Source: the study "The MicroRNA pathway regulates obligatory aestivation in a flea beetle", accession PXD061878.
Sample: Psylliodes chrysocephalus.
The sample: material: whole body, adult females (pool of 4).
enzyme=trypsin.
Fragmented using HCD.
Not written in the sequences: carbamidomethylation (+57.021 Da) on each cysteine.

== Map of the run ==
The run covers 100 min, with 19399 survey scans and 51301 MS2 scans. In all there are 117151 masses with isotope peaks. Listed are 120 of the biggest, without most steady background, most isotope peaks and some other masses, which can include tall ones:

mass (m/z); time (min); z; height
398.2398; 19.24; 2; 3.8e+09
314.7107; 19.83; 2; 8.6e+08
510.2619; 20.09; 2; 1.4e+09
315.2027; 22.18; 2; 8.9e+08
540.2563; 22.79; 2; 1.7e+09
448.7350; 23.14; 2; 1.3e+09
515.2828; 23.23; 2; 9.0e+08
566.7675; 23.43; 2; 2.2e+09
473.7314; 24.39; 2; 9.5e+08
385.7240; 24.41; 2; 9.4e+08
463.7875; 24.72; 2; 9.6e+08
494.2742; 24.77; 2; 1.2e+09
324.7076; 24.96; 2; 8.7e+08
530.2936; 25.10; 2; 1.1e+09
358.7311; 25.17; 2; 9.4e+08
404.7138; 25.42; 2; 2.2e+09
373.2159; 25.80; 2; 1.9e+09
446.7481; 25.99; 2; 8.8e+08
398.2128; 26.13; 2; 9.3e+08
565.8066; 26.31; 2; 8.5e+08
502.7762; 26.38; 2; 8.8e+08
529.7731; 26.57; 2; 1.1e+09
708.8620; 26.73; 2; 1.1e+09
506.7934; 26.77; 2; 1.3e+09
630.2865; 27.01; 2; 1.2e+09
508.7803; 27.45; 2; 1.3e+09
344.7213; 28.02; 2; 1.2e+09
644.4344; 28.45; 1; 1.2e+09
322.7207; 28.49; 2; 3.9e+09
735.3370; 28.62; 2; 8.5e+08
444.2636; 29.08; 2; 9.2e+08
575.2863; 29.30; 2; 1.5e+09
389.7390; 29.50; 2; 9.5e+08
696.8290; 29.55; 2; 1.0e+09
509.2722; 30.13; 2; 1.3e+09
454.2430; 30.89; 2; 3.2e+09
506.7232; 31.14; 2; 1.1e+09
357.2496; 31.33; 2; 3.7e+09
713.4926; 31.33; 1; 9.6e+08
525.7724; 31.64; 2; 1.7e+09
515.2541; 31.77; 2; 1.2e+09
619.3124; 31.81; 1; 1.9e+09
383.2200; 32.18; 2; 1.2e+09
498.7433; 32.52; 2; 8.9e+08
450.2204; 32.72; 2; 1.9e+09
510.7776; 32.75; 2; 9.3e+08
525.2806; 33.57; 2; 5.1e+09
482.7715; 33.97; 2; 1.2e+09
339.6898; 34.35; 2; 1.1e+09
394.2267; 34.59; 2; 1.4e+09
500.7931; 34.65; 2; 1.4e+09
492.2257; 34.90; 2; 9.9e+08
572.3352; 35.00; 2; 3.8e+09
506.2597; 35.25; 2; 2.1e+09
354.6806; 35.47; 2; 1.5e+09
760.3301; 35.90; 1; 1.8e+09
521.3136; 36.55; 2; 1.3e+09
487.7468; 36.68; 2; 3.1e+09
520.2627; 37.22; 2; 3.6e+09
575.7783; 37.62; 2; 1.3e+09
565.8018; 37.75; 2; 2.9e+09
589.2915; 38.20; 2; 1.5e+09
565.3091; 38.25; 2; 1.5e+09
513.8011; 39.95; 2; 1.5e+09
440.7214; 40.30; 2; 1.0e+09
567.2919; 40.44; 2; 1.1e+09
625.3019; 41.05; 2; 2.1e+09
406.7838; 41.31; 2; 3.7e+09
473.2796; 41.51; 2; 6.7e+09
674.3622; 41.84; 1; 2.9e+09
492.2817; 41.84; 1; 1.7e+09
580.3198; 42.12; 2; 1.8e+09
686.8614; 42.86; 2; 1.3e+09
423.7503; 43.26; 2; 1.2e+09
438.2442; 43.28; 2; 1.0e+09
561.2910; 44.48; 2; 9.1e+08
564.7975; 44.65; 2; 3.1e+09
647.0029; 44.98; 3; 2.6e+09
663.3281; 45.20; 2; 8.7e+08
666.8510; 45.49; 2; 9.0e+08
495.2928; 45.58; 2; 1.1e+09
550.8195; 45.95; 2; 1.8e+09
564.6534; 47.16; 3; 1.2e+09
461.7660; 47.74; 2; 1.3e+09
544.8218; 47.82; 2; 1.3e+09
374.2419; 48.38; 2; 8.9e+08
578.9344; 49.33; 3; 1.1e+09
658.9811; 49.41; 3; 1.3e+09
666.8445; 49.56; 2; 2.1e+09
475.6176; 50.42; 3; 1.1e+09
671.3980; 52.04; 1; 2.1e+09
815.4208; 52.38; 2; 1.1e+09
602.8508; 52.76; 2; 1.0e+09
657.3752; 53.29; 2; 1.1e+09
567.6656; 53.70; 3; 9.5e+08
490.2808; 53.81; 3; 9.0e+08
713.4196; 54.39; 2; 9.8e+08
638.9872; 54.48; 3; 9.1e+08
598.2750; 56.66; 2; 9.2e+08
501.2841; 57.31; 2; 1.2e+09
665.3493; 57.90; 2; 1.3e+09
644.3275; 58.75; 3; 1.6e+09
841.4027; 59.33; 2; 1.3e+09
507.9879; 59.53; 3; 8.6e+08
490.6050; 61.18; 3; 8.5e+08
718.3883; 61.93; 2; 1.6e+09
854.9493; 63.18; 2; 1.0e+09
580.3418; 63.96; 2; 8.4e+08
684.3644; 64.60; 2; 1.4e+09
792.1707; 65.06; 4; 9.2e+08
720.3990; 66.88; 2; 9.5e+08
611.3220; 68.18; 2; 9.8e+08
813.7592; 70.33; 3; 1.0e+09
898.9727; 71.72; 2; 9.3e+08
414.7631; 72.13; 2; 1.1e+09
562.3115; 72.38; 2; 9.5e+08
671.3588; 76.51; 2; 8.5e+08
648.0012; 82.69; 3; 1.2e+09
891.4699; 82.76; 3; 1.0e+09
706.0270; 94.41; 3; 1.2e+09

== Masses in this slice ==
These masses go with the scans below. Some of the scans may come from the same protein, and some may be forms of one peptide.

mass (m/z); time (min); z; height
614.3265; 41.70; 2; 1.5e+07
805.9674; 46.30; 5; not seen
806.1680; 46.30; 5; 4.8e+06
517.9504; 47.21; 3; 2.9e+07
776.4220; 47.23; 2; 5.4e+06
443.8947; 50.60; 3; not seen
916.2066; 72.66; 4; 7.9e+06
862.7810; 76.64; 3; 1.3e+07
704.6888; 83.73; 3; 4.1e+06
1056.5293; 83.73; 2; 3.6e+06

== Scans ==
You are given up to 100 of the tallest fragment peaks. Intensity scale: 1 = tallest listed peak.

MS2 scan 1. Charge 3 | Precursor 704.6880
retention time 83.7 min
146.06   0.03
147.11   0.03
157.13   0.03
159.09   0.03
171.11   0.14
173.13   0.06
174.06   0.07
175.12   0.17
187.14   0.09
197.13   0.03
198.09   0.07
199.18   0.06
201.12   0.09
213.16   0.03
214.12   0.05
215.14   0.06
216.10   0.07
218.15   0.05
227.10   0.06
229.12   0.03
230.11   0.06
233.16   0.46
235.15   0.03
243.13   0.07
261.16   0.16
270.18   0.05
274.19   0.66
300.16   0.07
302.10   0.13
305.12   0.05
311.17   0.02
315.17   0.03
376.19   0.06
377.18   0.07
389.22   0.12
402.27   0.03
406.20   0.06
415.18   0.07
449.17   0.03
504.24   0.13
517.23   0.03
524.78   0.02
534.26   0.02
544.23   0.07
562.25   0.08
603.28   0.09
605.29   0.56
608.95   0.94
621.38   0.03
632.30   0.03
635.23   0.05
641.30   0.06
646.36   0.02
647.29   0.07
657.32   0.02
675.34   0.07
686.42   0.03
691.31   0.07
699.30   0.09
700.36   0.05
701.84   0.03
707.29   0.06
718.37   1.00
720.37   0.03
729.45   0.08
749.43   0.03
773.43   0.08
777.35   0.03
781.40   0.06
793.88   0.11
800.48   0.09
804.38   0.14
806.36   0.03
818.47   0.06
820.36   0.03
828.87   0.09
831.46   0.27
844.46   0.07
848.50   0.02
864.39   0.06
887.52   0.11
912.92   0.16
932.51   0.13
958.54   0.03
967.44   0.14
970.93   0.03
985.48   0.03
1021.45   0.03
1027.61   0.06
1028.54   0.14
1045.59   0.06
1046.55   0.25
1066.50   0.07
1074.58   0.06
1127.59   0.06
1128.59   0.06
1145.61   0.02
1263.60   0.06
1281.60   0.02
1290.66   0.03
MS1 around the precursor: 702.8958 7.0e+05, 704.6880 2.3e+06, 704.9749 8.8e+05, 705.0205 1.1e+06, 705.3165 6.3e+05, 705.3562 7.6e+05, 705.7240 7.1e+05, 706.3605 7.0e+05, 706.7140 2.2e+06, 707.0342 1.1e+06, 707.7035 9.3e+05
Hits:
1. LFDGELEYVNTLLTDDVR, 99%
Ion assignments:
y1: 175.12
internal-TL-CO: 187.14
internal-TL-H2O: 197.13
internal-NT-H2O: 198.09
internal-VN: 214.12
internal-TL: 215.14
internal-NT: 216.10
a2: 233.16
internal-EL: 243.13
b2: 261.16
y2: 274.19
internal-GEL: 300.16
internal-DGE: 302.10
internal-VNT: 315.17
b3: 376.19
internal-YVN: 377.18
y3: 389.22
internal-LEY: 406.20
internal-DGEL: 415.18
internal-FDGE: 449.17
y4: 504.24
a5: 534.26
b5: 562.25
y5: 605.29
b6-H2O: 657.32
b6: 675.34
y6-H2O: 700.36
y6: 718.37
b7: 804.38
y7: 831.46
y8: 932.51
b8: 967.44
y9-H2O: 1028.54
y9: 1046.55
b9: 1066.50
y10-H2O: 1127.59
y10-NH3: 1128.59
y10: 1145.61
b11-H2O: 1263.60
b11: 1281.60
y11-H2O: 1290.66

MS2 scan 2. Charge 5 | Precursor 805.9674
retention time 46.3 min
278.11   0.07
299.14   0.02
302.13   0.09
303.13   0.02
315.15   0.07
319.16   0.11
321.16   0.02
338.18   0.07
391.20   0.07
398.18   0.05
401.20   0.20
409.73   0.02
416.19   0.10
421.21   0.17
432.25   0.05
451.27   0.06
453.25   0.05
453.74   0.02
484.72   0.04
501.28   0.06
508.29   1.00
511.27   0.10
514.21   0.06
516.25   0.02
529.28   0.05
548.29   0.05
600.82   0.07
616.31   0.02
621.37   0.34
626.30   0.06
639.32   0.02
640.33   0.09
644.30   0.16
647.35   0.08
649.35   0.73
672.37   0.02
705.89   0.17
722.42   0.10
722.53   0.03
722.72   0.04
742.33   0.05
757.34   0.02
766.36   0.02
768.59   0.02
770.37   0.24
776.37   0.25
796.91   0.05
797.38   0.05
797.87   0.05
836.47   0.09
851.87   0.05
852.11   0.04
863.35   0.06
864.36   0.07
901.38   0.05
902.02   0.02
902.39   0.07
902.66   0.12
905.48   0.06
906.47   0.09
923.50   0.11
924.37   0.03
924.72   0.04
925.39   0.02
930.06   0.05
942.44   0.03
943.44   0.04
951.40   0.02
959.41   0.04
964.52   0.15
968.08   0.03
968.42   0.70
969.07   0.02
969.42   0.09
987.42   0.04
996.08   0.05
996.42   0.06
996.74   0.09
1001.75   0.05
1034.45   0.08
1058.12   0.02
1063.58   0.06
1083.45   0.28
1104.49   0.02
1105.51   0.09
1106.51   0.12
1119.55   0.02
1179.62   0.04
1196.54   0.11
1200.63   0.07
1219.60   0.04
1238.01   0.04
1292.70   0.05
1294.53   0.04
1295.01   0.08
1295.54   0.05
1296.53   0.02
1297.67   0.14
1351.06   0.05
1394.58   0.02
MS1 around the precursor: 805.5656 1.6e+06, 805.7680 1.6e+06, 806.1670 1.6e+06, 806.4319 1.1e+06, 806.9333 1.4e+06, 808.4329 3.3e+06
Hits:
1. VSVDPNSGCNSCEFCHSGKPHFCPIGGISNTIGIYR with an M+2 precursor, 80%
2. VSVDPN[Deamidated]SGCNSCEFCHSGKPHFCPIGGISNTIGIYR with an M+1 precursor, 10%
Ion assignments, taking the likeliest candidate:
internal-PNS: 299.14
internal-SVD: 302.13
internal-SNT: 303.13
y2-NH3: 321.16
y2: 338.18
b4: 401.20
y7-H2O++: 409.73
y3: 451.27
y8-H2O++: 453.25
y8-NH3++: 453.74
y4: 508.29
y5: 621.37
y13-NH3++: 672.37
y6: 722.42
y7: 836.47
y8-NH3: 906.47
y8: 923.50
b27+++: 996.74
b28+++: 1034.45

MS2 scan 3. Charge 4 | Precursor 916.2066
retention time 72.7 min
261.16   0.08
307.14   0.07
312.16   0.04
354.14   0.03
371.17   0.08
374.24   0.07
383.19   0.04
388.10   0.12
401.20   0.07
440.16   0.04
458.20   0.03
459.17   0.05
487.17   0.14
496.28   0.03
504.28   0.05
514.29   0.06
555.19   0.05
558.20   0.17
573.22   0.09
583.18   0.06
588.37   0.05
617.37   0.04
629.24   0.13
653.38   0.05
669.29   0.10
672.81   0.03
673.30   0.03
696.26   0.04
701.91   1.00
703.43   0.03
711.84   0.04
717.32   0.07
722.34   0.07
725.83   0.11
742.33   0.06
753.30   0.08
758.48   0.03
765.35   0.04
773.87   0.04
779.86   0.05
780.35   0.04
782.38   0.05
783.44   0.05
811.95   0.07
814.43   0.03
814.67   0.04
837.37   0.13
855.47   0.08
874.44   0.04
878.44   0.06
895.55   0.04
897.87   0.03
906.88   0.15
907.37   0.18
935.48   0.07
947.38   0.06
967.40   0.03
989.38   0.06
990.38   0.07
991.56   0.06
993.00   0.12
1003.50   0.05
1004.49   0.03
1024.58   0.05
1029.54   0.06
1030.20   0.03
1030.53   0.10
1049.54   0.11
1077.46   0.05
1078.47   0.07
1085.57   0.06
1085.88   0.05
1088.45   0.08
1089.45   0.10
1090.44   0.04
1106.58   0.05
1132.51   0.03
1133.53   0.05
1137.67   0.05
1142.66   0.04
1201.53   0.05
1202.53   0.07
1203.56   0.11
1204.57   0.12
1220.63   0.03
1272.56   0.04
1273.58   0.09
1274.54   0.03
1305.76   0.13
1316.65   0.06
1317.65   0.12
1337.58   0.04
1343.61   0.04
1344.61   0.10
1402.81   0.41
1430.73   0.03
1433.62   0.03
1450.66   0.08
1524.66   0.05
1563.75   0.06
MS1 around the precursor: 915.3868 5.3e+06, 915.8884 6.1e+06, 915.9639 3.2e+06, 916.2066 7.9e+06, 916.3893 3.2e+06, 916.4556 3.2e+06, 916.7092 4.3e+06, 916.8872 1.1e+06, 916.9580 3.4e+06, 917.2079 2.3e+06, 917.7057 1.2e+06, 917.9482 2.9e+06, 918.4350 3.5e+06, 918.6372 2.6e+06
Hits:
1. NQQSDPNYKFDLIIDCSGYPPAIEHAVTILNK with an M+1 precursor, 99%
Ion assignments:
y2: 261.16
b3-NH3: 354.14
b3: 371.17
y3: 374.24
b4: 458.20
y9-NH3++: 504.28
b5: 573.22
y5: 588.37
y12++: 653.38
b11++: 669.29
y13++: 701.91
b12-NH3++: 717.32
b12++: 725.83
y7: 758.48
b13-NH3++: 773.87
b13++: 782.38
y14++: 783.44
y15++: 811.95
y16++: 855.47
y8: 895.55
y17++: 935.48
b8: 947.38
y18++: 993.00
y9: 1024.58
y27+++: 1030.20
y27+++ M+1: 1030.53
y19++: 1049.54
y10: 1137.67
y12: 1305.76
b11: 1337.58
y13: 1402.81
y25-NH3++: 1430.73
b12-NH3: 1433.62
b12: 1450.66
b13: 1563.75

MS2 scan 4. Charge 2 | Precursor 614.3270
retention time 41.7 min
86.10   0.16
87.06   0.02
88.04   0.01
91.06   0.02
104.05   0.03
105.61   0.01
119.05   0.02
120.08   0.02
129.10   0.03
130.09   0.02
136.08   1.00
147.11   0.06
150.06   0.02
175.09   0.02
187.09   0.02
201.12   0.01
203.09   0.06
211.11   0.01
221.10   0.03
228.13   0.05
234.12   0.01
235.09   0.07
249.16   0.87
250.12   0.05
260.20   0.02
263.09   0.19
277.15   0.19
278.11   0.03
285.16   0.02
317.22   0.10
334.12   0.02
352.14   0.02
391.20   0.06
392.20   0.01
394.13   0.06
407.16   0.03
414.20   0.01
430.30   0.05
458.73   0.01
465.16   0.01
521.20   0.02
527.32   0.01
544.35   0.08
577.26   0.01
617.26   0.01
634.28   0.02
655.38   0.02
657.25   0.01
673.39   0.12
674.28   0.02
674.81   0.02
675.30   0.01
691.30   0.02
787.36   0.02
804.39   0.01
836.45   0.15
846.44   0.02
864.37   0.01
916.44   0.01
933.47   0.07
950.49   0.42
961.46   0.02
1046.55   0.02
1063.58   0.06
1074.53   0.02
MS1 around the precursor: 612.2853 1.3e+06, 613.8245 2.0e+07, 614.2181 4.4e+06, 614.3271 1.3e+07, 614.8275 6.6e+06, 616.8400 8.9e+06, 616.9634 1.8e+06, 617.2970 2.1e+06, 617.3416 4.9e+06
Hits:
1. YLNYENLGIK with an M+1 precursor, 99%
Ion assignments:
immonium L/I: 86.10
immonium N: 87.06
y1-H2O: 129.10
y1-NH3: 130.09
immonium Y: 136.08
y1: 147.11
internal-LN: 228.13
a2: 249.16
internal-NY-CO: 250.12
y2: 260.20
b2: 277.15
internal-NY: 278.11
internal-NLG: 285.16
y3: 317.22
b3: 391.20
internal-NYE: 407.16
internal-ENLG: 414.20
y4: 430.30
internal-NYEN: 521.20
y5-NH3: 527.32
y5: 544.35
y6-H2O: 655.38
y6: 673.39
y7: 836.45
y8-NH3: 933.47
y8: 950.49
y9-NH3: 1046.55
y9: 1063.58

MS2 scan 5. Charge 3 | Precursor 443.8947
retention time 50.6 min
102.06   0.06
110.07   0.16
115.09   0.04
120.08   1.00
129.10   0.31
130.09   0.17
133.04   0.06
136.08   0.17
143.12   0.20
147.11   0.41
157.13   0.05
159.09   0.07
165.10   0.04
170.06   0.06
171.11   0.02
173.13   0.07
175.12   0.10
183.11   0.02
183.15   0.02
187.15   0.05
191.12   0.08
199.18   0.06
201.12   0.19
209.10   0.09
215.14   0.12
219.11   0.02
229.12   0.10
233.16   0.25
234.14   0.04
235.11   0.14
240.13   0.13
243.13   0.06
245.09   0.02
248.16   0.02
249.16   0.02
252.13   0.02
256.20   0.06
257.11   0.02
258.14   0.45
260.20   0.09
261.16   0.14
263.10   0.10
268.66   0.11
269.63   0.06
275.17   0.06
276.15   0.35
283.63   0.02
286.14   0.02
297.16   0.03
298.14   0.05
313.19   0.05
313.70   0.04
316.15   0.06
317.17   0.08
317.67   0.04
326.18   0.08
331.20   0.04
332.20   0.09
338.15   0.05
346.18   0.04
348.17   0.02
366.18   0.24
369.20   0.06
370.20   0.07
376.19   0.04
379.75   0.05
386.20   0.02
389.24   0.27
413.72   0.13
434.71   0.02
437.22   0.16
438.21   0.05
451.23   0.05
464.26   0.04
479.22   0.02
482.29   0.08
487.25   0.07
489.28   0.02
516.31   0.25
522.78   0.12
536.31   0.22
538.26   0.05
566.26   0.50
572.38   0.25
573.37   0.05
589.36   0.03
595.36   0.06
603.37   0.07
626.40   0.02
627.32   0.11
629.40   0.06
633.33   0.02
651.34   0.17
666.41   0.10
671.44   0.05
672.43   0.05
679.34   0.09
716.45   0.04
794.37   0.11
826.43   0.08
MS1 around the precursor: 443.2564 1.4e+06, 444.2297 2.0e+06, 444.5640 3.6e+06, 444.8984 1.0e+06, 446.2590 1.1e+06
Hits:
1. DLHAELDFIEK, 99%
Ion assignments:
immonium E: 102.06
immonium H: 110.07
immonium F: 120.08
y1-H2O: 129.10
y1-NH3: 130.09
y1: 147.11
a2: 201.12
internal-HA: 209.10
internal-EL-CO: 215.14
b4++: 219.11
b2: 229.12
internal-FI-CO: 233.16
internal-DF-CO: 235.11
internal-EL: 243.13
y2-H2O: 258.14
internal-FI: 261.16
internal-DF: 263.10
y4++: 268.66
y2: 276.15
b5++: 283.63
y5++: 326.18
internal-HAE: 338.15
b3-H2O: 348.17
b3: 366.18
internal-LDF: 376.19
y3: 389.24
b4: 437.22
internal-LHAE: 451.23
y4: 536.31
a5: 538.26
b5: 566.26
y5-H2O: 633.33
y5: 651.34
b6: 679.34
b7: 794.37

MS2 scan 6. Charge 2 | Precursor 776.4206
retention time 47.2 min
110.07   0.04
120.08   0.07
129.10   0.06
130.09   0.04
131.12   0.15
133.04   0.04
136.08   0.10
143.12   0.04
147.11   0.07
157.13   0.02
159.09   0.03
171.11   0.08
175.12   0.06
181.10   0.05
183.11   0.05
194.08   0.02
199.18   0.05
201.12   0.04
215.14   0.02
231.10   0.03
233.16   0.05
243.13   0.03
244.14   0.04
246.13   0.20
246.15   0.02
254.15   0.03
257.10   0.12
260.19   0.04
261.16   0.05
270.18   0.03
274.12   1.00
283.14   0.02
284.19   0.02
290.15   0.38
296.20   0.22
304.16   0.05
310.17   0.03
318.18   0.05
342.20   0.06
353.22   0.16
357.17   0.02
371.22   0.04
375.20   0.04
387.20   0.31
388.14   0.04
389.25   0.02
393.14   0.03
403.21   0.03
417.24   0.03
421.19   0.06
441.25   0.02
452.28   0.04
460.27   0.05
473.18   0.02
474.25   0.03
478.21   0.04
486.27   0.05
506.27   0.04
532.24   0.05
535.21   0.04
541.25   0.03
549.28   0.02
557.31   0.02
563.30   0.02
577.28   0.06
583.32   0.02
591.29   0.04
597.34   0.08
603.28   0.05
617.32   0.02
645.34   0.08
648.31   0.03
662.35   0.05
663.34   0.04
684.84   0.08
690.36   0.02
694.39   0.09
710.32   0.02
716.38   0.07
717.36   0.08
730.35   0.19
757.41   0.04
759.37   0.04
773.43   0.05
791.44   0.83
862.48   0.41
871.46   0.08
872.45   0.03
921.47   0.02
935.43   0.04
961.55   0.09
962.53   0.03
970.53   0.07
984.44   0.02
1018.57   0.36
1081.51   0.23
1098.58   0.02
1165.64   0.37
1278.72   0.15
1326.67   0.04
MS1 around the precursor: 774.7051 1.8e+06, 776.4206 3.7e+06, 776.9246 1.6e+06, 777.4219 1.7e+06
Hits:
1. LCIFGVAPPHAEIK, 99%
Ion assignments:
immonium H: 110.07
immonium F: 120.08
y1-H2O: 129.10
y1-NH3: 130.09
immonium C(cam): 133.04
internal-VA-CO: 143.12
y1: 147.11
internal-VA: 171.11
internal-EI-CO: 215.14
internal-IF-CO: 233.16
internal-EI: 243.13
a2: 246.13
y2: 260.19
internal-IF: 261.16
b2: 274.12
internal-FGV: 304.16
y3-H2O: 371.22
internal-FGVA: 375.20
b3: 387.20
internal-APPH: 403.21
internal-CIF: 421.19
y4: 460.27
internal-CIFG: 478.21
a5: 563.30
y11++: 583.32
b5: 591.29
y5: 597.34
internal-PPHAEI: 645.34
b6: 690.36
y6: 694.39
y7-H2O: 773.43
y7: 791.44
y8: 862.48
y9: 961.55
y10: 1018.57
y11: 1165.64
y12: 1278.72

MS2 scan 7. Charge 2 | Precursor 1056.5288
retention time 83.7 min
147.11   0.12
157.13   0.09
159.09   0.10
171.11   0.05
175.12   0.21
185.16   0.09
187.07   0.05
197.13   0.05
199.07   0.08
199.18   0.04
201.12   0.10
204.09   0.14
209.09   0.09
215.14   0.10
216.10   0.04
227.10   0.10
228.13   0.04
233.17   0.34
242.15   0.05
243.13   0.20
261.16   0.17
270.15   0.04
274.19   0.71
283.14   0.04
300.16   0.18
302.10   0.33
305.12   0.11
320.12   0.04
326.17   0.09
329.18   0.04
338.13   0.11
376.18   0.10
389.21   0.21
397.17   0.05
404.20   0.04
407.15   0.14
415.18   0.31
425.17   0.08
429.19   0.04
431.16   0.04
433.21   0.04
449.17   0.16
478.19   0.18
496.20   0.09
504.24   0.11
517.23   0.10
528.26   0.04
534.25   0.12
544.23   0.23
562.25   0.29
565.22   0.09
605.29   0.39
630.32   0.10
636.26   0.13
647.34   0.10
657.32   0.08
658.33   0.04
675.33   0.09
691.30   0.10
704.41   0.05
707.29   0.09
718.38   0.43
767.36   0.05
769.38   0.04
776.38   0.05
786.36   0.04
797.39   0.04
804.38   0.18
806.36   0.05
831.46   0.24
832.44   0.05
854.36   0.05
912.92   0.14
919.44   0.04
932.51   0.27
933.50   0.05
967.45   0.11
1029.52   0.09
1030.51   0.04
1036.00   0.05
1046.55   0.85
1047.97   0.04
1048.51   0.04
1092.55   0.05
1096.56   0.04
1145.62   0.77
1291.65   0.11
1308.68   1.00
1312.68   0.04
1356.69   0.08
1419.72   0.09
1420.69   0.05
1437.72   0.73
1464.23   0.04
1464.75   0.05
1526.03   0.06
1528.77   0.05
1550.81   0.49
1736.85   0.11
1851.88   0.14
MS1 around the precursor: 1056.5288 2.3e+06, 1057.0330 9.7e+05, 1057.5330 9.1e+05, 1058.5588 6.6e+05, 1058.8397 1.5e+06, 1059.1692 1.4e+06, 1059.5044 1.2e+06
The same neutral mass as scan 1, in a different charge state and at about the same time. The peaks in common include scan 1's y3, y4, y5, y6, y7, y8, y9 and y10.
Hits:
1. LFDGELEYVNTLLTDDVR, 99%
Ion assignments:
y1: 175.12
internal-GE: 187.07
internal-TL-H2O: 197.13
internal-TL: 215.14
internal-NT: 216.10
a2: 233.17
internal-EL: 243.13
b2: 261.16
y2: 274.19
internal-GEL: 300.16
internal-DGE: 302.10
internal-FDG: 320.12
internal-NTL: 329.18
b3: 376.18
y3: 389.21
internal-DGEL: 415.18
b4: 433.21
internal-FDGE: 449.17
y4: 504.24
a5: 534.25
b5: 562.25
y5: 605.29
a6: 647.34
b6-H2O: 657.32
b6: 675.33
y6: 718.38
b7-H2O: 786.36
b7: 804.38
y7: 831.46
y8: 932.51
b8: 967.45
y9-NH3: 1029.52
y9: 1046.55
b9-H2O: 1048.51
y10: 1145.62
y11-NH3: 1291.65
y11: 1308.68
y12-H2O: 1419.72
y12-NH3: 1420.69
y12: 1437.72
y13: 1550.81
y15: 1736.85
y16: 1851.88

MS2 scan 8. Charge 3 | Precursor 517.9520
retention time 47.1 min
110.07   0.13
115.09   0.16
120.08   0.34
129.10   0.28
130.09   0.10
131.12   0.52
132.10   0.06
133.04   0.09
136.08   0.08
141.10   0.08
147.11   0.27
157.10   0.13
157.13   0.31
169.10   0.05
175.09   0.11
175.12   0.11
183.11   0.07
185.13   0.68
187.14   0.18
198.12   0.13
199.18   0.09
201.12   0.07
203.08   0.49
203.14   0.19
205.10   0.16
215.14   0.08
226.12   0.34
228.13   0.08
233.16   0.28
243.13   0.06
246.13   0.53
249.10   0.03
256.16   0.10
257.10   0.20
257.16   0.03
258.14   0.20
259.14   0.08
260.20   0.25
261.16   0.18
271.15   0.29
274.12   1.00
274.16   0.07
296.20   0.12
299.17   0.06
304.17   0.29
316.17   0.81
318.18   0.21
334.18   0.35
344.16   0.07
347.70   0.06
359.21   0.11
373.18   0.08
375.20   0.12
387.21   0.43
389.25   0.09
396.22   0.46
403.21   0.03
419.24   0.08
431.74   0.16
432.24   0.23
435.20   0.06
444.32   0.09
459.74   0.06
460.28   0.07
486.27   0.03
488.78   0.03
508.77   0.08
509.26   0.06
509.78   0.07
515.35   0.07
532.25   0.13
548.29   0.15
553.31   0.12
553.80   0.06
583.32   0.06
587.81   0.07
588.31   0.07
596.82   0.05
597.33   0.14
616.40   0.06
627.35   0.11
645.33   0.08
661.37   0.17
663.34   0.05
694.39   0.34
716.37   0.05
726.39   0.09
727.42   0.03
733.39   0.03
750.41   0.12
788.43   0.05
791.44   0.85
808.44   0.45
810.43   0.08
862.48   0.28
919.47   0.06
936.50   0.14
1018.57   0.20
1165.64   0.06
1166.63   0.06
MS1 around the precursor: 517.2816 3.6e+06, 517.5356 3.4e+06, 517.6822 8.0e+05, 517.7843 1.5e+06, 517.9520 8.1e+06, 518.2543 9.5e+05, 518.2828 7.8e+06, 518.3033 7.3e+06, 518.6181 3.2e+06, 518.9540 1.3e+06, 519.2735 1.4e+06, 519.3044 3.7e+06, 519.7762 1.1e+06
The same neutral mass as scan 6, in a different charge state and at about the same time. Recurring here: scan 6's y4, y5, y6, y7, y8, y10, y11 and y11++.
Hits:
1. LCIFGVAPPHAEIK, 99%
Ion assignments:
immonium H: 110.07
immonium F: 120.08
y1-H2O: 129.10
y1-NH3: 130.09
immonium C(cam): 133.04
y1: 147.11
internal-GVA: 228.13
a2: 246.13
y2: 260.20
b2: 274.12
y5++: 299.17
internal-FGV: 304.17
internal-IFG: 318.18
y6++: 347.70
a3: 359.21
internal-FGVA: 375.20
b3: 387.21
y7++: 396.22
internal-APPH: 403.21
y8++: 431.74
internal-PHAE: 435.20
y4: 460.28
internal-PPHAE: 532.25
internal-PHAEI: 548.29
y11++: 583.32
y5: 597.33
internal-PPHAEI: 645.33
y6: 694.39
y7: 791.44
y8: 862.48
y10: 1018.57
y11: 1165.64

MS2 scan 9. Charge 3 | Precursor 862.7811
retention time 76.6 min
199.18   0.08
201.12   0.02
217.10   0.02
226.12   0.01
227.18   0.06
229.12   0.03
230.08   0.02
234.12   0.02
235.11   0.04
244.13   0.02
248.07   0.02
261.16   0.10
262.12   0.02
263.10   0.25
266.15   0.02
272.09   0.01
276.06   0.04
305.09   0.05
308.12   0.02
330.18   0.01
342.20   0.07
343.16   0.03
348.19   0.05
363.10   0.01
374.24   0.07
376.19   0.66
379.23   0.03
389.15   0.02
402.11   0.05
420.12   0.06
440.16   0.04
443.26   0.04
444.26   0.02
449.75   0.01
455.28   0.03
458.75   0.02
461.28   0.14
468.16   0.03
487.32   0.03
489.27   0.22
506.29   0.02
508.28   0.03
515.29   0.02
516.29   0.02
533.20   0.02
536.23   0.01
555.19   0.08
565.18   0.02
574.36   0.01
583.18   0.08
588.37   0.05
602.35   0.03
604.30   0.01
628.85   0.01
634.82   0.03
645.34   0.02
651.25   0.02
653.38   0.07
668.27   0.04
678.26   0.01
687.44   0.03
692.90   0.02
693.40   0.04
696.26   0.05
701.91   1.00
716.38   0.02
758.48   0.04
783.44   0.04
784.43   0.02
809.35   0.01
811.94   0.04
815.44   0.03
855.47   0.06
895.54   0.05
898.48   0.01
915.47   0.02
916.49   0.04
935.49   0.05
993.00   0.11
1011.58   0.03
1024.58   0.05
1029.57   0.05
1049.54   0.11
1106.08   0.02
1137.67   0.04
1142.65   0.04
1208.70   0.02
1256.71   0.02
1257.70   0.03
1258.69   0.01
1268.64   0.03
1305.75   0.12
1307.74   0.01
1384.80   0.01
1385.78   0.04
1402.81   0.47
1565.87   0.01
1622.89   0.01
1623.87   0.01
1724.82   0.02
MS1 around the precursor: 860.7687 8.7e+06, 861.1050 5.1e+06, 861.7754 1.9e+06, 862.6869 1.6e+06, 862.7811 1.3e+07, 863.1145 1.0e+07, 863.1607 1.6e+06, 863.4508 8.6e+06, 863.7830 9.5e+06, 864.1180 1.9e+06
Hits:
1. FDLIIDCSGYPPAIEHAVTILNK, 99%
Ion assignments:
internal-LI-CO: 199.18
internal-VT: 201.12
internal-LI: 227.18
internal-DL: 229.12
a2: 235.11
y2-NH3: 244.13
internal-CS: 248.07
y2: 261.16
b2: 263.10
internal-PPA: 266.15
internal-DC: 276.06
internal-CSG: 305.09
internal-SGY: 308.12
internal-DLI: 342.20
a3: 348.19
internal-DCS: 363.10
y3: 374.24
b3: 376.19
internal-PPAI: 379.23
internal-IDC: 389.15
internal-DCSG: 420.12
internal-DLII: 455.28
a4: 461.28
internal-CSGY: 468.16
y4: 487.32
b4: 489.27
internal-PPAIE: 508.28
a5: 574.36
y5: 588.37
b5: 602.35
internal-PPAIEH: 645.34
y12++: 653.38
y6: 687.44
y13-H2O++: 692.90
y13-NH3++: 693.40
y13++: 701.91
y7: 758.48
y14++: 783.44
y15++: 811.94
y16++: 855.47
y8: 895.54
y17++: 935.49
y18++: 993.00
y9: 1024.58
y19++: 1049.54
y20++: 1106.08
y10: 1137.67
y11: 1208.70
y12: 1305.75
y13-H2O: 1384.80
y13-NH3: 1385.78
y13: 1402.81
y14: 1565.87
y15: 1622.89

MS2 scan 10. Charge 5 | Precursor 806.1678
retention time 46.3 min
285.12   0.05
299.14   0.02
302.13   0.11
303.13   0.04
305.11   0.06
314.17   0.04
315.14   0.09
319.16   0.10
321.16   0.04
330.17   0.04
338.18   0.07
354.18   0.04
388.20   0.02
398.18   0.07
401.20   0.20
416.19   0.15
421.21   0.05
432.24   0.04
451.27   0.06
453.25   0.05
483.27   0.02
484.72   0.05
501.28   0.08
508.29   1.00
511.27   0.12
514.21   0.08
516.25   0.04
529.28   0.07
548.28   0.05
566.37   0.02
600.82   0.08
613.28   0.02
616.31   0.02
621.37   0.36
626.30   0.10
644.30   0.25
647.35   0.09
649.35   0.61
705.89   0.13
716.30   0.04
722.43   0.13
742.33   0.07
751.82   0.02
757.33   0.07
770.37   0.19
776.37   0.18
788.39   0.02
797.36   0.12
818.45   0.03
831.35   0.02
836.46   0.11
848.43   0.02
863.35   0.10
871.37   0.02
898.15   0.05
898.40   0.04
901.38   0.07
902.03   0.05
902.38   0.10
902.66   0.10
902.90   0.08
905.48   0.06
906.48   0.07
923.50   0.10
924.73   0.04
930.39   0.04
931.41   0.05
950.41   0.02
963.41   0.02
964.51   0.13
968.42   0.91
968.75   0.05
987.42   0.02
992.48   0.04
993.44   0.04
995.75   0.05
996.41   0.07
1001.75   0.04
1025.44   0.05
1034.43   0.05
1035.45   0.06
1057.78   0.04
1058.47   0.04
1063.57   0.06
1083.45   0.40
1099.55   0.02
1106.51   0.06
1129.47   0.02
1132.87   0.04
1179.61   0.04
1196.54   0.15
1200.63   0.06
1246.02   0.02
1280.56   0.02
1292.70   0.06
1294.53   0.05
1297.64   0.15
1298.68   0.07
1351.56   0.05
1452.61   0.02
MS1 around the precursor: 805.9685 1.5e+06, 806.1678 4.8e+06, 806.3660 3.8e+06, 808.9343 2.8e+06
Hits:
1. VSVDPNSGCNSCEFCHSGKPHFCPIGGISNTIGIYR with an M+3 precursor, 45%
2. VSVDPN[Deamidated]SGCNSCEFCHSGKPHFCPIGGISNTIGIYR with an M+2 precursor, 15%
Ion assignments, taking the likeliest candidate:
internal-SNT-H2O: 285.12
internal-PNS: 299.14
internal-SVD: 302.13
internal-SNT: 303.13
y2-NH3: 321.16
y2: 338.18
b4: 401.20
y3: 451.27
y8-H2O++: 453.25
y4: 508.29
y5: 621.37
y6: 722.43
y7-H2O: 818.45
y7: 836.46
y8-H2O: 905.48
y8-NH3: 906.48
y8: 923.50
b28+++: 1034.43

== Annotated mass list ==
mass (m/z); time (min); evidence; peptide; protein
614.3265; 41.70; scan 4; YLNYENLGIK with an M+1 precursor; Enoyl reductase (ER) domain-containing protein (A0A9P0CY39)
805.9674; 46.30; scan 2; VSVDPNSGCNSCEFCHSGKPHFCPIGGISNTIGIYR with an M+2 precursor (uncertain); Enoyl reductase (ER) domain-containing protein (A0A9P0CY39)
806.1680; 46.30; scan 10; VSVDPNSGCNSCEFCHSGKPHFCPIGGISNTIGIYR with an M+3 precursor (only a guess); Enoyl reductase (ER) domain-containing protein (A0A9P0CY39), if the peptide is right
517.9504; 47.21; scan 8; LCIFGVAPPHAEIK; Enoyl reductase (ER) domain-containing protein (A0A9P0CY39)
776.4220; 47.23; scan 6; LCIFGVAPPHAEIK; Enoyl reductase (ER) domain-containing protein (A0A9P0CY39)
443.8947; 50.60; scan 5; DLHAELDFIEK; Protein farnesyltransferase/geranylgeranyltransferase type-1 subunit alpha (A0A9P0GL21)
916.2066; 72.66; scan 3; NQQSDPNYKFDLIIDCSGYPPAIEHAVTILNK with an M+1 precursor; Enoyl reductase (ER) domain-containing protein (A0A9P0CY39)
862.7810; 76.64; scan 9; FDLIIDCSGYPPAIEHAVTILNK; Enoyl reductase (ER) domain-containing protein (A0A9P0CY39)
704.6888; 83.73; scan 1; LFDGELEYVNTLLTDDVR; Protein farnesyltransferase/geranylgeranyltransferase type-1 subunit alpha (A0A9P0GL21)
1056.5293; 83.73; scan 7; LFDGELEYVNTLLTDDVR; Protein farnesyltransferase/geranylgeranyltransferase type-1 subunit alpha (A0A9P0GL21)

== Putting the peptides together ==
- Scans 1, 5 and 7: 2 peptides of Protein farnesyltransferase/geranylgeranyltransferase type-1 subunit alpha (PSYICH_LOCUS13924, A0A9P0GL21). These scans cover residues 99-109 and 167-184 of its 332 residues.
- Scans 2, 3, 4, 6, 8 and 9: 5 peptides of Enoyl reductase (ER) domain-containing protein (PSYICH_LOCUS8533, A0A9P0CY39). These scans cover residues 84-119, 226-257, 261-274 and 311-320 of its 346 residues. Scan 10 may belong here too.